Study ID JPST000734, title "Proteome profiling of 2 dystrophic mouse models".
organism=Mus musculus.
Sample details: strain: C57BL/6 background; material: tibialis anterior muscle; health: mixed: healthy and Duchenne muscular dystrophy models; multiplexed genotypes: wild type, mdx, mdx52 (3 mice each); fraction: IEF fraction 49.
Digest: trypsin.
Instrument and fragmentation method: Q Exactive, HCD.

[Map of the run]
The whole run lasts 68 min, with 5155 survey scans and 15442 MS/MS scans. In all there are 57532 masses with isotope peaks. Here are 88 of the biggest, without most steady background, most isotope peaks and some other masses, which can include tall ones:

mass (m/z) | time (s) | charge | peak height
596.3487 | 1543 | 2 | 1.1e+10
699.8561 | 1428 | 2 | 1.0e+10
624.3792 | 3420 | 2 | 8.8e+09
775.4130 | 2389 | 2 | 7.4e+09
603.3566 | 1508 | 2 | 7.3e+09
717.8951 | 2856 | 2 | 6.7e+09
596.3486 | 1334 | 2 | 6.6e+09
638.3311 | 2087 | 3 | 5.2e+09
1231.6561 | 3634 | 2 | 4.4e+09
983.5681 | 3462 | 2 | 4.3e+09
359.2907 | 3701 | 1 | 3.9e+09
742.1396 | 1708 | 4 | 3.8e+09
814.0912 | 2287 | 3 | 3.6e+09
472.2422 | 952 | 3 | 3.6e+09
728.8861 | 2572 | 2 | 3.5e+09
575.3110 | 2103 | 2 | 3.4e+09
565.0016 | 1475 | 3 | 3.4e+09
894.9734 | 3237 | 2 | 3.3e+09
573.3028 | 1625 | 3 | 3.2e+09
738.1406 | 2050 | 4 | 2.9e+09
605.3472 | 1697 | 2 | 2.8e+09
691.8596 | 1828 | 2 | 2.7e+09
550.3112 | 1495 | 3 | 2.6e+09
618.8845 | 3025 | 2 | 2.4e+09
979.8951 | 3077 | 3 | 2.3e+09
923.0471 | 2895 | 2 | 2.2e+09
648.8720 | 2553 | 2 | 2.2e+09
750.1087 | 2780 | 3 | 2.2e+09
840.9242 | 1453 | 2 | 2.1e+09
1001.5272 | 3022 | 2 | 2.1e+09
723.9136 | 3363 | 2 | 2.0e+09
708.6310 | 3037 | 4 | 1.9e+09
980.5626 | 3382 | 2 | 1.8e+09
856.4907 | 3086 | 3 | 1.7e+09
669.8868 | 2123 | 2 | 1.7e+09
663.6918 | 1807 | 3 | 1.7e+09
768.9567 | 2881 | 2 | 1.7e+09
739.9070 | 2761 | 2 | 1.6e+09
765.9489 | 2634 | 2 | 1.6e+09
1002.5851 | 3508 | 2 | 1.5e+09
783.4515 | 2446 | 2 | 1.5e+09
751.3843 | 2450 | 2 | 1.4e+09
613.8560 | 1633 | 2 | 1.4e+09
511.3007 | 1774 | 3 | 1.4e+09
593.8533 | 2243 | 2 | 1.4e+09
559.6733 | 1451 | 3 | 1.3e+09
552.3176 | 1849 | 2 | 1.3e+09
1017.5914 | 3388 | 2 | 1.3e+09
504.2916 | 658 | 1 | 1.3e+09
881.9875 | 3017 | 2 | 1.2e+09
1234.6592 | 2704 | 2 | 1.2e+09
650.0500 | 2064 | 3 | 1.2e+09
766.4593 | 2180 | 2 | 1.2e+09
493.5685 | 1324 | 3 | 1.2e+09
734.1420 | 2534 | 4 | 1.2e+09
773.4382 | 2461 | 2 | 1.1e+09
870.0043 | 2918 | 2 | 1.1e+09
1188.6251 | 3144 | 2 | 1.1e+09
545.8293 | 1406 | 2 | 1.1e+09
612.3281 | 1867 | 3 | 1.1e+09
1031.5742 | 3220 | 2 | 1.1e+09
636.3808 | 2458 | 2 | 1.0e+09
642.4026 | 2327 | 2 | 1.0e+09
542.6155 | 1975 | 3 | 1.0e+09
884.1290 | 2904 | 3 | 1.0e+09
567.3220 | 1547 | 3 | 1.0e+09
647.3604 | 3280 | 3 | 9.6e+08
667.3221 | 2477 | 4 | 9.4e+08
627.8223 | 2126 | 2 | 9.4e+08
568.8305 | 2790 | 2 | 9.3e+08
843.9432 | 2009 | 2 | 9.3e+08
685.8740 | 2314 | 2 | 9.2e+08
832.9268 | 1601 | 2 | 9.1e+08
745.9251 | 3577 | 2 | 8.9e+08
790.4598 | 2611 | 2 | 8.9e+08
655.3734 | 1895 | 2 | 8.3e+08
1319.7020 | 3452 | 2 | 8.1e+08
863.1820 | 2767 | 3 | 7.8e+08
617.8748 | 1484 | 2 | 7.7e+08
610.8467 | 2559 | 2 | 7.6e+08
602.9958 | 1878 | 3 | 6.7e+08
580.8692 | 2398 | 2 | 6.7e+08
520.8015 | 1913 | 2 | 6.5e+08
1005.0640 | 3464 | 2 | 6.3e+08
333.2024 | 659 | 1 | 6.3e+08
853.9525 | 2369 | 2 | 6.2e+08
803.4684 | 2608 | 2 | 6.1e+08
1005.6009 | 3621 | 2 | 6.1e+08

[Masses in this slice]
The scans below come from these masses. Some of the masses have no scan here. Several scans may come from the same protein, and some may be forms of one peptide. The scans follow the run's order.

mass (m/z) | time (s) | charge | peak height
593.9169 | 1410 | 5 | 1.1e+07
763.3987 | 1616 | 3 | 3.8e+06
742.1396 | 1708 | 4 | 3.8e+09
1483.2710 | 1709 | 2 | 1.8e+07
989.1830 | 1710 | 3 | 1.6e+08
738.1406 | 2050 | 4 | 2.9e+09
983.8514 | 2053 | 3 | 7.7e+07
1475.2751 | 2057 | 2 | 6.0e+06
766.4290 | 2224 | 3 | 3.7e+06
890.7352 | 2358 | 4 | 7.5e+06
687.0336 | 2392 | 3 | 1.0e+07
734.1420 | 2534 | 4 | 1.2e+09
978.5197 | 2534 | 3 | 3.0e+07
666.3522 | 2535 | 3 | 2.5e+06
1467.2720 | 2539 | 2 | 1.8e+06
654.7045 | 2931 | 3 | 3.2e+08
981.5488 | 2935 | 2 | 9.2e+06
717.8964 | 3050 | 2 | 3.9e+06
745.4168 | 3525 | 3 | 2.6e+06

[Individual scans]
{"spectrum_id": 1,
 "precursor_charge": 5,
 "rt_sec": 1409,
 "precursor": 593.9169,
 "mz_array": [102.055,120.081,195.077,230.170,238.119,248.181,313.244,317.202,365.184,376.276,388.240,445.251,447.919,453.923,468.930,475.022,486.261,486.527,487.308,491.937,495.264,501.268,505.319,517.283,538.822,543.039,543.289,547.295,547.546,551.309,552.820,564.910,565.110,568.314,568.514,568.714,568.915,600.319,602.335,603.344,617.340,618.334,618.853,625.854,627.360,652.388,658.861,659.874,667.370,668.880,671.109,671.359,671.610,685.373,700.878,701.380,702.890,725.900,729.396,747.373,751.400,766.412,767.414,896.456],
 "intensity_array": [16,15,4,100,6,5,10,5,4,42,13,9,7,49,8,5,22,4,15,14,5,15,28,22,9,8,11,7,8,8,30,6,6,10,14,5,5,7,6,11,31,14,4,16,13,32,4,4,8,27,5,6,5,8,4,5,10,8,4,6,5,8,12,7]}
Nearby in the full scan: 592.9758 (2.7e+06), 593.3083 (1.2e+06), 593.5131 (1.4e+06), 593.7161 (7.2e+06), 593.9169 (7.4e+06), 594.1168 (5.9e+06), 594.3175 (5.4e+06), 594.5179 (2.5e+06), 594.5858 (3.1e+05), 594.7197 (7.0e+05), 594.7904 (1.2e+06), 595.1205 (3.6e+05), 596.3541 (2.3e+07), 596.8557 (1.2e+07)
Fragment matches:
y1 +K(tmt): 376.28
y2 +E: 505.32
y3 +F: 652.39
y4 +D: 767.41
y5 +E: 896.46
y6^2 +K(tmt): 627.36
y7^2 +M(ox): 700.88
b1 +(tmt)-S: 317.20
b2 +A: 388.24
b3 +E: 517.28
b4 +T: 618.33
b5 +E: 747.37
b6^2 +K(tmt): 552.82
b7^2 +E: 617.34
y2-H2O: 487.31
y6-NH3^2: 618.85
y7-CH4SO^2: 668.88
b4-H2O: 600.32
internal K(tmt)ED: 602.34
Imm-E: 102.06
Imm-F: 120.08
tag ion: 230.17
y7^2 13C: 701.38
Proposed peptide: (tmt)-SAETEK(tmt)EM(ox)ANM(ox)K(tmt)EDFEK(tmt) [0.90]
Protein: Myosin-4 (Myh4, Q5SX39)

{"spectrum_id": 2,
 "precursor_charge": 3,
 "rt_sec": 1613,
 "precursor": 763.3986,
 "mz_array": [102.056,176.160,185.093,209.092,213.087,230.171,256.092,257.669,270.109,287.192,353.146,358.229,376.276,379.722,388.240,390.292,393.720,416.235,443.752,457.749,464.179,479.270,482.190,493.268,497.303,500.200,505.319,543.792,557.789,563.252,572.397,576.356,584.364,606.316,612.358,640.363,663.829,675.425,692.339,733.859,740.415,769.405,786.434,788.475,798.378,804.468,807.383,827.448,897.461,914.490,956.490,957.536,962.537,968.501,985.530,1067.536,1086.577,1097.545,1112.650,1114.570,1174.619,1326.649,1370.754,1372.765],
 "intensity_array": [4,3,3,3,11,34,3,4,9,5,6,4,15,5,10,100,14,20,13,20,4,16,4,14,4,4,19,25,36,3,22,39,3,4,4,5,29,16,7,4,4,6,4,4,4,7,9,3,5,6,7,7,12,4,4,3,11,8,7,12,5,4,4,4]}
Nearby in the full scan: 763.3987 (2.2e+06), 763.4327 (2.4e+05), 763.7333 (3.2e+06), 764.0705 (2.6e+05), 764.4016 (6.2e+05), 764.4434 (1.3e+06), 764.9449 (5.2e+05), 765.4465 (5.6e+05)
Fragment matches: -
Proposed peptide: unidentified

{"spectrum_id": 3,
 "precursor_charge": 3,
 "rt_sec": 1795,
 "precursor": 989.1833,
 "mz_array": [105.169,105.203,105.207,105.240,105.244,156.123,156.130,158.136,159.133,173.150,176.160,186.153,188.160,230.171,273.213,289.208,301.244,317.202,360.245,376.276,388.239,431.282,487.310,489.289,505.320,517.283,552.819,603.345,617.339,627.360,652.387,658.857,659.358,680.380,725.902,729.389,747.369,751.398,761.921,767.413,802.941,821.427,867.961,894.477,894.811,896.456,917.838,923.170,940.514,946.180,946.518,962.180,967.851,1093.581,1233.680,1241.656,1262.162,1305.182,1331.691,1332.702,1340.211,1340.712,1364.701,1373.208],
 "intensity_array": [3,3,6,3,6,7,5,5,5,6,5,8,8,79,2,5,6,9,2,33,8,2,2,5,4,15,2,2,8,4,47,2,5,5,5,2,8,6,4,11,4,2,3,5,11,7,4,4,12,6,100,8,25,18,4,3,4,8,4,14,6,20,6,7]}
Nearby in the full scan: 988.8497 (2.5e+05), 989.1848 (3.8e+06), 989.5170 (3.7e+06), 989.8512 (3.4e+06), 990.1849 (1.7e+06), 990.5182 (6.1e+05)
Same neutral mass as scan 1, in a different charge state, but 6 min later. The peaks in common include scan 1's b6^2, b7^2, y1, y2, y3, y4, y5 and y6^2.
Fragment matches:
y1 +K(tmt): 376.28
y2 +E: 505.32
y3 +F: 652.39
y4 +D: 767.41
y5 +E: 896.46
y6^2 +K(tmt): 627.36
b1 +(tmt)-S: 317.20
b2 +A: 388.24
b3 +E: 517.28
b5 +TE: 747.37
b6^2 +K(tmt): 552.82
b7 +E: 1233.68
b7^2: 617.34
y2-H2O: 487.31
a1: 289.21
a2: 360.25
a3: 489.29
precursor-CH4SO^3: 967.85
tag ion: 230.17
Proposed peptide: (tmt)-SAETEK(tmt)EM(ox)ANM(ox)K(tmt)EDFEK(tmt) [0.99]
Protein: Myosin-4 (Myh4, Q5SX39)

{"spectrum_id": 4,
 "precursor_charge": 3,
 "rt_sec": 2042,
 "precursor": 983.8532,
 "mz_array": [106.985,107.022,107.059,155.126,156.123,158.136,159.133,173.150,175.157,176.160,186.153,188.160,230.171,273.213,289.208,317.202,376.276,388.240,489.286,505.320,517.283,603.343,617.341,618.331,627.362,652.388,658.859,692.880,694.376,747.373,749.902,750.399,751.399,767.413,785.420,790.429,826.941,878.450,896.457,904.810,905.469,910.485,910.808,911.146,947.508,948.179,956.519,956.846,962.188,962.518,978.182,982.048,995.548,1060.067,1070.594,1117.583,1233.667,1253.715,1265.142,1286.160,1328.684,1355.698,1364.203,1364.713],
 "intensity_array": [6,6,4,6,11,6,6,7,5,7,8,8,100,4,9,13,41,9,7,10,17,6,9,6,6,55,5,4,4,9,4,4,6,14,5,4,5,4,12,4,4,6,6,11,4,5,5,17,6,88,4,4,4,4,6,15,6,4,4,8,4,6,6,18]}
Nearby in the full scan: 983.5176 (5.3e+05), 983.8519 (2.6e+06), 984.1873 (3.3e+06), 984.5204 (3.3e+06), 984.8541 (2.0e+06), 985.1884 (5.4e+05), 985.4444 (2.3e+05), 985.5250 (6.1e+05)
Against scan 3, the neutral mass is about 15.99 Da lighter. Shared peaks include that scan's b7, b7^2, y1, y2, y3, y4, y5 and y6^2.
Fragment matches:
y1 +K(tmt): 376.28
y2 +E: 505.32
y3 +F: 652.39
y4 +D: 767.41
y5 +E: 896.46
y6 +K(tmt): 1253.72
y6^2: 627.36
y7^2 +M: 692.88
y8^2 +N: 749.90
y9^2 +A: 785.42
b1 +(tmt)-S: 317.20
b2 +A: 388.24
b3 +E: 517.28
b4 +T: 618.33
b5 +E: 747.37
b7 +K(tmt)E: 1233.67
b7^2: 617.34
y5-H2O: 878.45
a1: 289.21
a3: 489.29
precursor-CH4SO^3: 962.52
precursor-NH3^3: 978.18
tag ion: 230.17
y8^2 13C: 750.40
Proposed peptide: (tmt)-SAETEK(tmt)EM(ox)ANMK(tmt)EDFEK(tmt) [0.85] / (tmt)-SAETEK(tmt)EMANM(ox)K(tmt)EDFEK(tmt) [0.10]
The fragments leave the site open.
Protein: Myosin-4 (Myh4, Q5SX39)

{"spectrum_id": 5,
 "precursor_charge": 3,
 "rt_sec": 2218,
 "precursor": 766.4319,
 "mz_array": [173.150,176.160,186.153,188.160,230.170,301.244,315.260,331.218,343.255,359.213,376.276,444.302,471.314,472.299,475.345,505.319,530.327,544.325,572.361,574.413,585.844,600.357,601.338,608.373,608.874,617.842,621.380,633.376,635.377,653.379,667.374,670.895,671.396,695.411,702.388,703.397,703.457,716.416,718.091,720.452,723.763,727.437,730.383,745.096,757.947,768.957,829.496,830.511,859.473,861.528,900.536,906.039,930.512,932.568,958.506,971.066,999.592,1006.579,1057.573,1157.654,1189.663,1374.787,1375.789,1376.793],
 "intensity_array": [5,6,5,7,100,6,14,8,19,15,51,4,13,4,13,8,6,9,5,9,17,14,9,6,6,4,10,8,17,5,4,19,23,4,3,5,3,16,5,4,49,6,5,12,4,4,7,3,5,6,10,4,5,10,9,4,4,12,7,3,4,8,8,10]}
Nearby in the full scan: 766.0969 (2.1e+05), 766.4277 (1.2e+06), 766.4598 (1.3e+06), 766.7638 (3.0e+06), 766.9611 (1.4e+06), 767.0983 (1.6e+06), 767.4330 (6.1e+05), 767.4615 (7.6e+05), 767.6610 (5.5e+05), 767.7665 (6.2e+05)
Fragment matches:
y1 +K(tmt): 376.28
y2 +E: 505.32
y3 +Q: 633.38
b1 +(tmt)-E: 359.21
b2 +L: 472.30
b3 +E: 601.34
b4 +E: 730.38
b5^2 +K(tmt): 544.33
b6^2 +M(ox): 617.84
b7^2 +V: 667.37
y4-CH4SO: 716.42
y5-CH4SO: 829.50
y6-CH4SO: 900.54
a1: 331.22
a2: 444.30
a4: 702.39
precursor-CH4SO^3: 745.10
tag ion: 230.17
Proposed peptide: (tmt)-ELEEK(tmt)M(ox)VALM(ox)QEK(tmt) [0.99]
Protein: Myosin-4 (Myh4, Q5SX39) (or a close relative)

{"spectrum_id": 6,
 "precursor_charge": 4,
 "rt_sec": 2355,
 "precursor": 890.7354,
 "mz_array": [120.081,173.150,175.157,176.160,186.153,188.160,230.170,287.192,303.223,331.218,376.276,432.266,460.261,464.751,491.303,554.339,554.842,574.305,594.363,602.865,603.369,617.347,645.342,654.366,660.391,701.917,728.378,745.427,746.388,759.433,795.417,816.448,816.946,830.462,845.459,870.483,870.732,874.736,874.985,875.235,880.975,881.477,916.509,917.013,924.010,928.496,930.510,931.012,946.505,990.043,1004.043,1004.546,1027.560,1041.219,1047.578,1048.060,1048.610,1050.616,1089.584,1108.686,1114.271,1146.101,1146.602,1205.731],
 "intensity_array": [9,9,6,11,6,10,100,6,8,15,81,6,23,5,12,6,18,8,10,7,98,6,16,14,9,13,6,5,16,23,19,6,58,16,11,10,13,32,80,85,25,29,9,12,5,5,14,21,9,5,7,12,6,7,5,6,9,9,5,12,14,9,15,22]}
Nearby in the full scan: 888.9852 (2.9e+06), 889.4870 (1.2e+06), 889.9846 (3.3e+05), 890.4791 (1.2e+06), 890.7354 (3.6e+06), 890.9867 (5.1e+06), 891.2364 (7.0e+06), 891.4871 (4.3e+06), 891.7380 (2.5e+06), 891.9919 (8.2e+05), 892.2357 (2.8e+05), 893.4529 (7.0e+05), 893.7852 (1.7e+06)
Fragment matches:
y1 +K(tmt): 376.28
y2 +D: 491.30
y3 +Y: 654.37
y5 +PK(tmt): 1108.69
y5^2: 554.84
y6 +P: 1205.73
y6^2: 603.37
y7^2 +N: 660.39
b1 +(tmt)-T: 331.22
b2 +E: 460.26
b4 +GG: 574.31
b5 +A: 645.34
b6 +T: 746.39
b7 +V: 845.46
b8 +T: 946.51
b10^2 +VK(tmt): 701.92
b11^2 +D: 759.43
b12^2 +D: 816.95
b13^2 +Q: 880.98
b14^2 +V: 930.51
b15^2 +F: 1004.04
y6-H2O^2: 594.36
b6-H2O: 728.38
b8-H2O: 928.50
b9-H2O: 1027.56
a1: 303.22
a2: 432.27
a5: 617.35
precursor-CH4SO^4: 874.74
internal PPK(tmt)YD: 830.46
Imm-F: 120.08
tag ion: 230.17
precursor-CH4SO^4 13C: 874.99
precursor-CH4SO^4 13C2: 875.24
b13^2 13C: 881.48
b14^2 13C: 931.01
b15^2 13C: 1004.55
Proposed peptide: (tmt)-TEGGATVTVK(tmt)DDQVFSM(ox)NPPK(tmt)YDK(tmt) [0.99]
Protein: Myosin-4 (Myh4, Q5SX39)

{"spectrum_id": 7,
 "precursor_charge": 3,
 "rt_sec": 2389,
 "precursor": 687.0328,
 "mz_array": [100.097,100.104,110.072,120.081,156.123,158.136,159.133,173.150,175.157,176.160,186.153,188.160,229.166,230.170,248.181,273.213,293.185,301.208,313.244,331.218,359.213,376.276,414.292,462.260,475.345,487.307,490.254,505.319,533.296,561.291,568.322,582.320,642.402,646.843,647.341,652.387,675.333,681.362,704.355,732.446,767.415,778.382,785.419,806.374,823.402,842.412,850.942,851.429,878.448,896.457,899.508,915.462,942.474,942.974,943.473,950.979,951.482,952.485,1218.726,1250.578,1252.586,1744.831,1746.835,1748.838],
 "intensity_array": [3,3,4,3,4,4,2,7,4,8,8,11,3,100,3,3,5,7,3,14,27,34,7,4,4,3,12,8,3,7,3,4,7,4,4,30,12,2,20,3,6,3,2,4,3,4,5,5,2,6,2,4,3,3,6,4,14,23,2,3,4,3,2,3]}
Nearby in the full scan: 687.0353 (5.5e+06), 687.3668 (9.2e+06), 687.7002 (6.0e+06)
Relative to scan 4, the neutral mass is about 890.46 Da lighter. Recurring here: scan 4's y1, y2, y3, y4, y5 and y9^2.
Fragment matches:
y1 +K(tmt): 376.28
y2 +E: 505.32
y3 +F: 652.39
y4 +D: 767.42
y5 +E: 896.46
y9^2: 785.42
y10^2 +M: 850.94
b1 +(tmt)-E: 359.21
b2 +M: 490.25
b3 +A: 561.29
b4 +N: 675.33
b5 +M: 806.37
b6^2 +K(tmt): 582.32
b7^2 +E: 646.84
b8^2 +D: 704.36
b10^2 +FE: 842.41
y2-H2O: 487.31
y5-H2O: 878.45
a1: 331.22
a2: 462.26
a3: 533.30
a4: 647.34
a5: 778.38
precursor-NH3^3: 681.36
Imm-F: 120.08
tag ion: 230.17
Proposed peptide: (tmt)-EMANMK(tmt)EDFEK(tmt) [0.99]
Protein: Myosin-4 (Myh4, Q5SX39)

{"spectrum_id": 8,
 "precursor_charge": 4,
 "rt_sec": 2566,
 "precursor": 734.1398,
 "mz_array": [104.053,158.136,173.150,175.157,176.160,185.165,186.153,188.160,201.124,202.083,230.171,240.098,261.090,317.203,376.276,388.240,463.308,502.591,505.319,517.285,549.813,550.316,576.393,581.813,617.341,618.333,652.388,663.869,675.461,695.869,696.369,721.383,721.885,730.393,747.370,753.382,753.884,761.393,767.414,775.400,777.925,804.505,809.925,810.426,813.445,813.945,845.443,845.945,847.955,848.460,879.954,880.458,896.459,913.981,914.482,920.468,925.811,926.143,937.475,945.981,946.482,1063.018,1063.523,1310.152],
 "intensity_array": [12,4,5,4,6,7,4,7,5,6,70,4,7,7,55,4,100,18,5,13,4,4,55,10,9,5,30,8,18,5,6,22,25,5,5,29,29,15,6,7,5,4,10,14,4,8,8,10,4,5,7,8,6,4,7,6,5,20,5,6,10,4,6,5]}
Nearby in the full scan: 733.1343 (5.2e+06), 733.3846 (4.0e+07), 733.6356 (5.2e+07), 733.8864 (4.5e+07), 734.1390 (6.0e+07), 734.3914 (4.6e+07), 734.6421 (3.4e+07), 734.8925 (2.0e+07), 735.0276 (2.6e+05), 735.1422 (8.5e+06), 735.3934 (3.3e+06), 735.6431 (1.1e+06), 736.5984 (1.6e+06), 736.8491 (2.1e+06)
Against scan 4, the neutral mass is about 16.01 Da lighter. Recurring here: scan 4's b4, b5, b7^2, y1, y2, y3, y4 and y5.
Fragment matches:
y1 +K(tmt): 376.28
y2 +E: 505.32
y3 +F: 652.39
y4 +D: 767.41
y5 +E: 896.46
b1 +(tmt)-S: 317.20
b2 +A: 388.24
b3 +E: 517.29
b4 +T: 618.33
b5 +E: 747.37
b7^2 +K(tmt)E: 617.34
b10^2 +MAN: 775.40
b14^3: 761.39
Imm-M: 104.05
tag ion: 230.17
Proposed peptide: (tmt)-SAETEK(tmt)EMANMK(tmt)EDFEK(tmt) [0.99]
Protein: Myosin-4 (Myh4, Q5SX39)

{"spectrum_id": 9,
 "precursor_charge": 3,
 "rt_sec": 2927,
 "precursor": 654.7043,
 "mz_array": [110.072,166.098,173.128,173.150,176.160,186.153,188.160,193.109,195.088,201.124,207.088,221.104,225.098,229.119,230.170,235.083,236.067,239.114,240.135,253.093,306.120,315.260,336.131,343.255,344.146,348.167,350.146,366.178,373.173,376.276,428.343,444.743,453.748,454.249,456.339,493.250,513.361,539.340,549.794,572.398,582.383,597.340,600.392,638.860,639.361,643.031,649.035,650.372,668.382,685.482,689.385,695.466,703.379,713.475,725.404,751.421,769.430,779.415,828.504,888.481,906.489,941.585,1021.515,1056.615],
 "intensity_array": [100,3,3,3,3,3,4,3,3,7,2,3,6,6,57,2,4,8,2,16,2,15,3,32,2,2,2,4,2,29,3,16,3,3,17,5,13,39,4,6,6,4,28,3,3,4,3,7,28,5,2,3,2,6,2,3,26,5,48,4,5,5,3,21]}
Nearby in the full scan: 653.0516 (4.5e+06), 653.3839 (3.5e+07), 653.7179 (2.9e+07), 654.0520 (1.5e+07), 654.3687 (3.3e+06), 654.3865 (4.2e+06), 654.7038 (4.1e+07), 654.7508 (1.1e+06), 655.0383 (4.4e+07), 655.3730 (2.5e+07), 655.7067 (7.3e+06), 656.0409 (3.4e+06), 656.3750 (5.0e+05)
Fragment matches:
y1 +K(tmt): 376.28
y2 +Y: 539.34
y3 +Q(deam): 668.38
y4 +T: 769.43
y5 +H: 906.49
y5^2: 453.75
y6 +D: 1021.52
b1 +(tmt)-L: 343.26
b2 +L: 456.34
b3 +G: 513.36
b4 +S: 600.39
b5 +I: 713.48
b6 +D: 828.50
b7 +I: 941.59
b8 +D: 1056.62
b9^2 +H: 597.34
y3-H2O: 650.37
y4-H2O: 751.42
y5-H2O: 888.48
y5-H2O^2: 444.74
b4-H2O: 582.38
b5-H2O: 695.47
b10-H2O^2: 638.86
b11-H2O^2: 703.38
a1: 315.26
a2: 428.34
a4: 572.40
a5: 685.48
precursor-NH3^3: 649.04
internal SI-CO: 173.13
internal SI: 201.12
internal HT-H2O: 221.10
internal DH-CO: 225.10
internal ID: 229.12
internal HT: 239.11
internal DH: 253.09
internal DID: 344.15
internal IDH: 366.18
internal GSID: 373.17
Imm-H: 110.07
tag ion: 230.17
y5^2 13C: 454.25
b10-H2O^2 13C: 639.36
Proposed peptide: (tmt)-LLGSIDIDHTQ(deam)YK(tmt) [0.99]
Protein: Myosin-4 (Myh4, Q5SX39) (or a close relative)

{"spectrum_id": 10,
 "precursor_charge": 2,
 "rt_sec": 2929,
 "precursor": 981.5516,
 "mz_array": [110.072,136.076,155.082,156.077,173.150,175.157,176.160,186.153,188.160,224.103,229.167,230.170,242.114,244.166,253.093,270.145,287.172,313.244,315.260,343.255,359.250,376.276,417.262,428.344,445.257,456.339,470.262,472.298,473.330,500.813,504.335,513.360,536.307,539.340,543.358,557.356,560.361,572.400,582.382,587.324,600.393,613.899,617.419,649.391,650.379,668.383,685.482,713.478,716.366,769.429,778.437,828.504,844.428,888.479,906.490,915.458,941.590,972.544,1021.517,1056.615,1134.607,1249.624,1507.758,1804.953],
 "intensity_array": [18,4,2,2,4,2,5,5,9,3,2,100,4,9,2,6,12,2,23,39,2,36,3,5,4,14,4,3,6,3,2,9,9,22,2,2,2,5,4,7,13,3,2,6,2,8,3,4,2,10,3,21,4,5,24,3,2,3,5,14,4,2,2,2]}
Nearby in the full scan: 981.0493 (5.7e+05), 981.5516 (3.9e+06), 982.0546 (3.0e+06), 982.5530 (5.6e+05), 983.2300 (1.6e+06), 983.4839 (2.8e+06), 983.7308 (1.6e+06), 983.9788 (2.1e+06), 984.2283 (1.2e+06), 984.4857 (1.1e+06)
Same neutral mass as scan 9, at another charge and at about the same time. Recurring here: that scan's b7, b8, y1, y2, y3, y4, y5 and y6.
Fragment matches:
y1 +K(tmt): 376.28
y2 +Y: 539.34
y3 +Q(deam): 668.38
y4 +T: 769.43
y5 +H: 906.49
y6 +D: 1021.52
y7 +I: 1134.61
y8 +D: 1249.62
b1 +(tmt)-L: 343.26
b2 +L: 456.34
b3 +G: 513.36
b4 +S: 600.39
b5 +I: 713.48
b6 +D: 828.50
b7 +I: 941.59
b8 +D: 1056.62
y1-NH3: 359.25
y5-H2O: 888.48
y10-H2O^2: 716.37
b4-H2O: 582.38
a1: 315.26
a2: 428.34
a4: 572.40
a5: 685.48
precursor-H2O^2: 972.54
internal DH: 253.09
Imm-H: 110.07
Imm-Y: 136.08
tag ion: 230.17
Proposed peptide: (tmt)-LLGSIDIDHTQ(deam)YK(tmt) [0.99]
Protein: Myosin-4 (Myh4, Q5SX39) (or a close relative)

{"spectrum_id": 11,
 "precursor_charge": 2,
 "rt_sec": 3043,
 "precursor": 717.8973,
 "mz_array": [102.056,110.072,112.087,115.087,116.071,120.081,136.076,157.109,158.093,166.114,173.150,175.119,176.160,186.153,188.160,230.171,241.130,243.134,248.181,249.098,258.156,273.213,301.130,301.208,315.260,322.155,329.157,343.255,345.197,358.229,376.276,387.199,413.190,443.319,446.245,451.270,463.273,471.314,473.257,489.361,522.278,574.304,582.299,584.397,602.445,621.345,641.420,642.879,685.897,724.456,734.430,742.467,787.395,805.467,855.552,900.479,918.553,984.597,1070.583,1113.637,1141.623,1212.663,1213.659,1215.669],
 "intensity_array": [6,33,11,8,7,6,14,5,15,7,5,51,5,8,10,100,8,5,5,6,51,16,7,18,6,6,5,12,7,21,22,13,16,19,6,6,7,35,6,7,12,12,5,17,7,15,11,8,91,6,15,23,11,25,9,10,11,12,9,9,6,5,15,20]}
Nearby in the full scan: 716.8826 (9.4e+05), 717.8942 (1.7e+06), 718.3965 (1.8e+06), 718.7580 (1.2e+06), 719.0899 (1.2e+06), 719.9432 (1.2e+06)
Fragment matches:
y1 +R: 175.12
y2 +M(ox): 322.16
b1 +(tmt)-A: 301.21
b2 +G: 358.23
b3 +L: 471.31
b4 +L: 584.40
b5 +G: 641.42
b6 +T: 742.47
b7 +L: 855.55
b8 +E: 984.60
b9 +E: 1113.64
y1-H2O: 157.11
y1-NH3: 158.09
y2-CH4SO: 258.16
y3-CH4SO: 387.20
y7-CH4SO: 787.40
y8-CH4SO: 900.48
y10-CH4SO: 1070.58
b6-H2O: 724.46
a1: 273.21
a3: 443.32
precursor-CH4SO^2: 685.90
Imm-E: 102.06
Imm-R-NH3: 112.09
tag ion: 230.17
Proposed peptide: (tmt)-AGLLGTLEEM(ox)R [0.99]
Protein: Myosin-4 (Myh4, Q5SX39) (or a close relative)

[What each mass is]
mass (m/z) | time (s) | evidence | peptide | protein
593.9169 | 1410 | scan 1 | (tmt)-SAETEK(tmt)EM(ox)ANM(ox)K(tmt)EDFEK(tmt) | Myh4
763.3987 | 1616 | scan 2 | unassigned | -
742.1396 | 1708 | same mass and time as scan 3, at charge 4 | (tmt)-SAETEK(tmt)EM(ox)ANM(ox)K(tmt)EDFEK(tmt) | Myh4
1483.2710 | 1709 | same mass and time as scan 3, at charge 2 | (tmt)-SAETEK(tmt)EM(ox)ANM(ox)K(tmt)EDFEK(tmt) | Myh4
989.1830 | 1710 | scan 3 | (tmt)-SAETEK(tmt)EM(ox)ANM(ox)K(tmt)EDFEK(tmt) | Myh4
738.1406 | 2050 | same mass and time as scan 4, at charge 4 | (tmt)-SAETEK(tmt)EM(ox)ANMK(tmt)EDFEK(tmt) (site uncertain) | Myh4
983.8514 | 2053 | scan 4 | (tmt)-SAETEK(tmt)EM(ox)ANMK(tmt)EDFEK(tmt) (site uncertain) | Myh4
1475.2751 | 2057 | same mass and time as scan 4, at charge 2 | (tmt)-SAETEK(tmt)EM(ox)ANMK(tmt)EDFEK(tmt) (site uncertain) | Myh4
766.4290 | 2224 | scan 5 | (tmt)-ELEEK(tmt)M(ox)VALM(ox)QEK(tmt) | Myh4 (or a close relative)
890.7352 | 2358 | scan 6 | (tmt)-TEGGATVTVK(tmt)DDQVFSM(ox)NPPK(tmt)YDK(tmt) | Myh4
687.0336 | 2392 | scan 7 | (tmt)-EMANMK(tmt)EDFEK(tmt) | Myh4
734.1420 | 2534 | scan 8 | (tmt)-SAETEK(tmt)EMANMK(tmt)EDFEK(tmt) | Myh4
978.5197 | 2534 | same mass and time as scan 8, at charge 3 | (tmt)-SAETEK(tmt)EMANMK(tmt)EDFEK(tmt) | Myh4
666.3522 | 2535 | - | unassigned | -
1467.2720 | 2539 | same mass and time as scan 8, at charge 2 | (tmt)-SAETEK(tmt)EMANMK(tmt)EDFEK(tmt) | Myh4
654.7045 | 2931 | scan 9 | (tmt)-LLGSIDIDHTQ(deam)YK(tmt) | Myh4 (or a close relative)
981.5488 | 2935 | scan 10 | (tmt)-LLGSIDIDHTQ(deam)YK(tmt) | Myh4 (or a close relative)
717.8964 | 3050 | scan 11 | (tmt)-AGLLGTLEEM(ox)R | Myh4 (or a close relative)
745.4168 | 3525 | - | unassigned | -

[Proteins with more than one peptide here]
- Scans 1, 3, 4, 5, 6, 7, 8, 9, 10 and 11: 6 peptides of Myosin-4 (Myh4, Q5SX39). These scans cover residues 64-87, 749-761, 771-781, 846-862 and 876-888 of its 1939 residues. 3 of the peptides could also come from a close relative.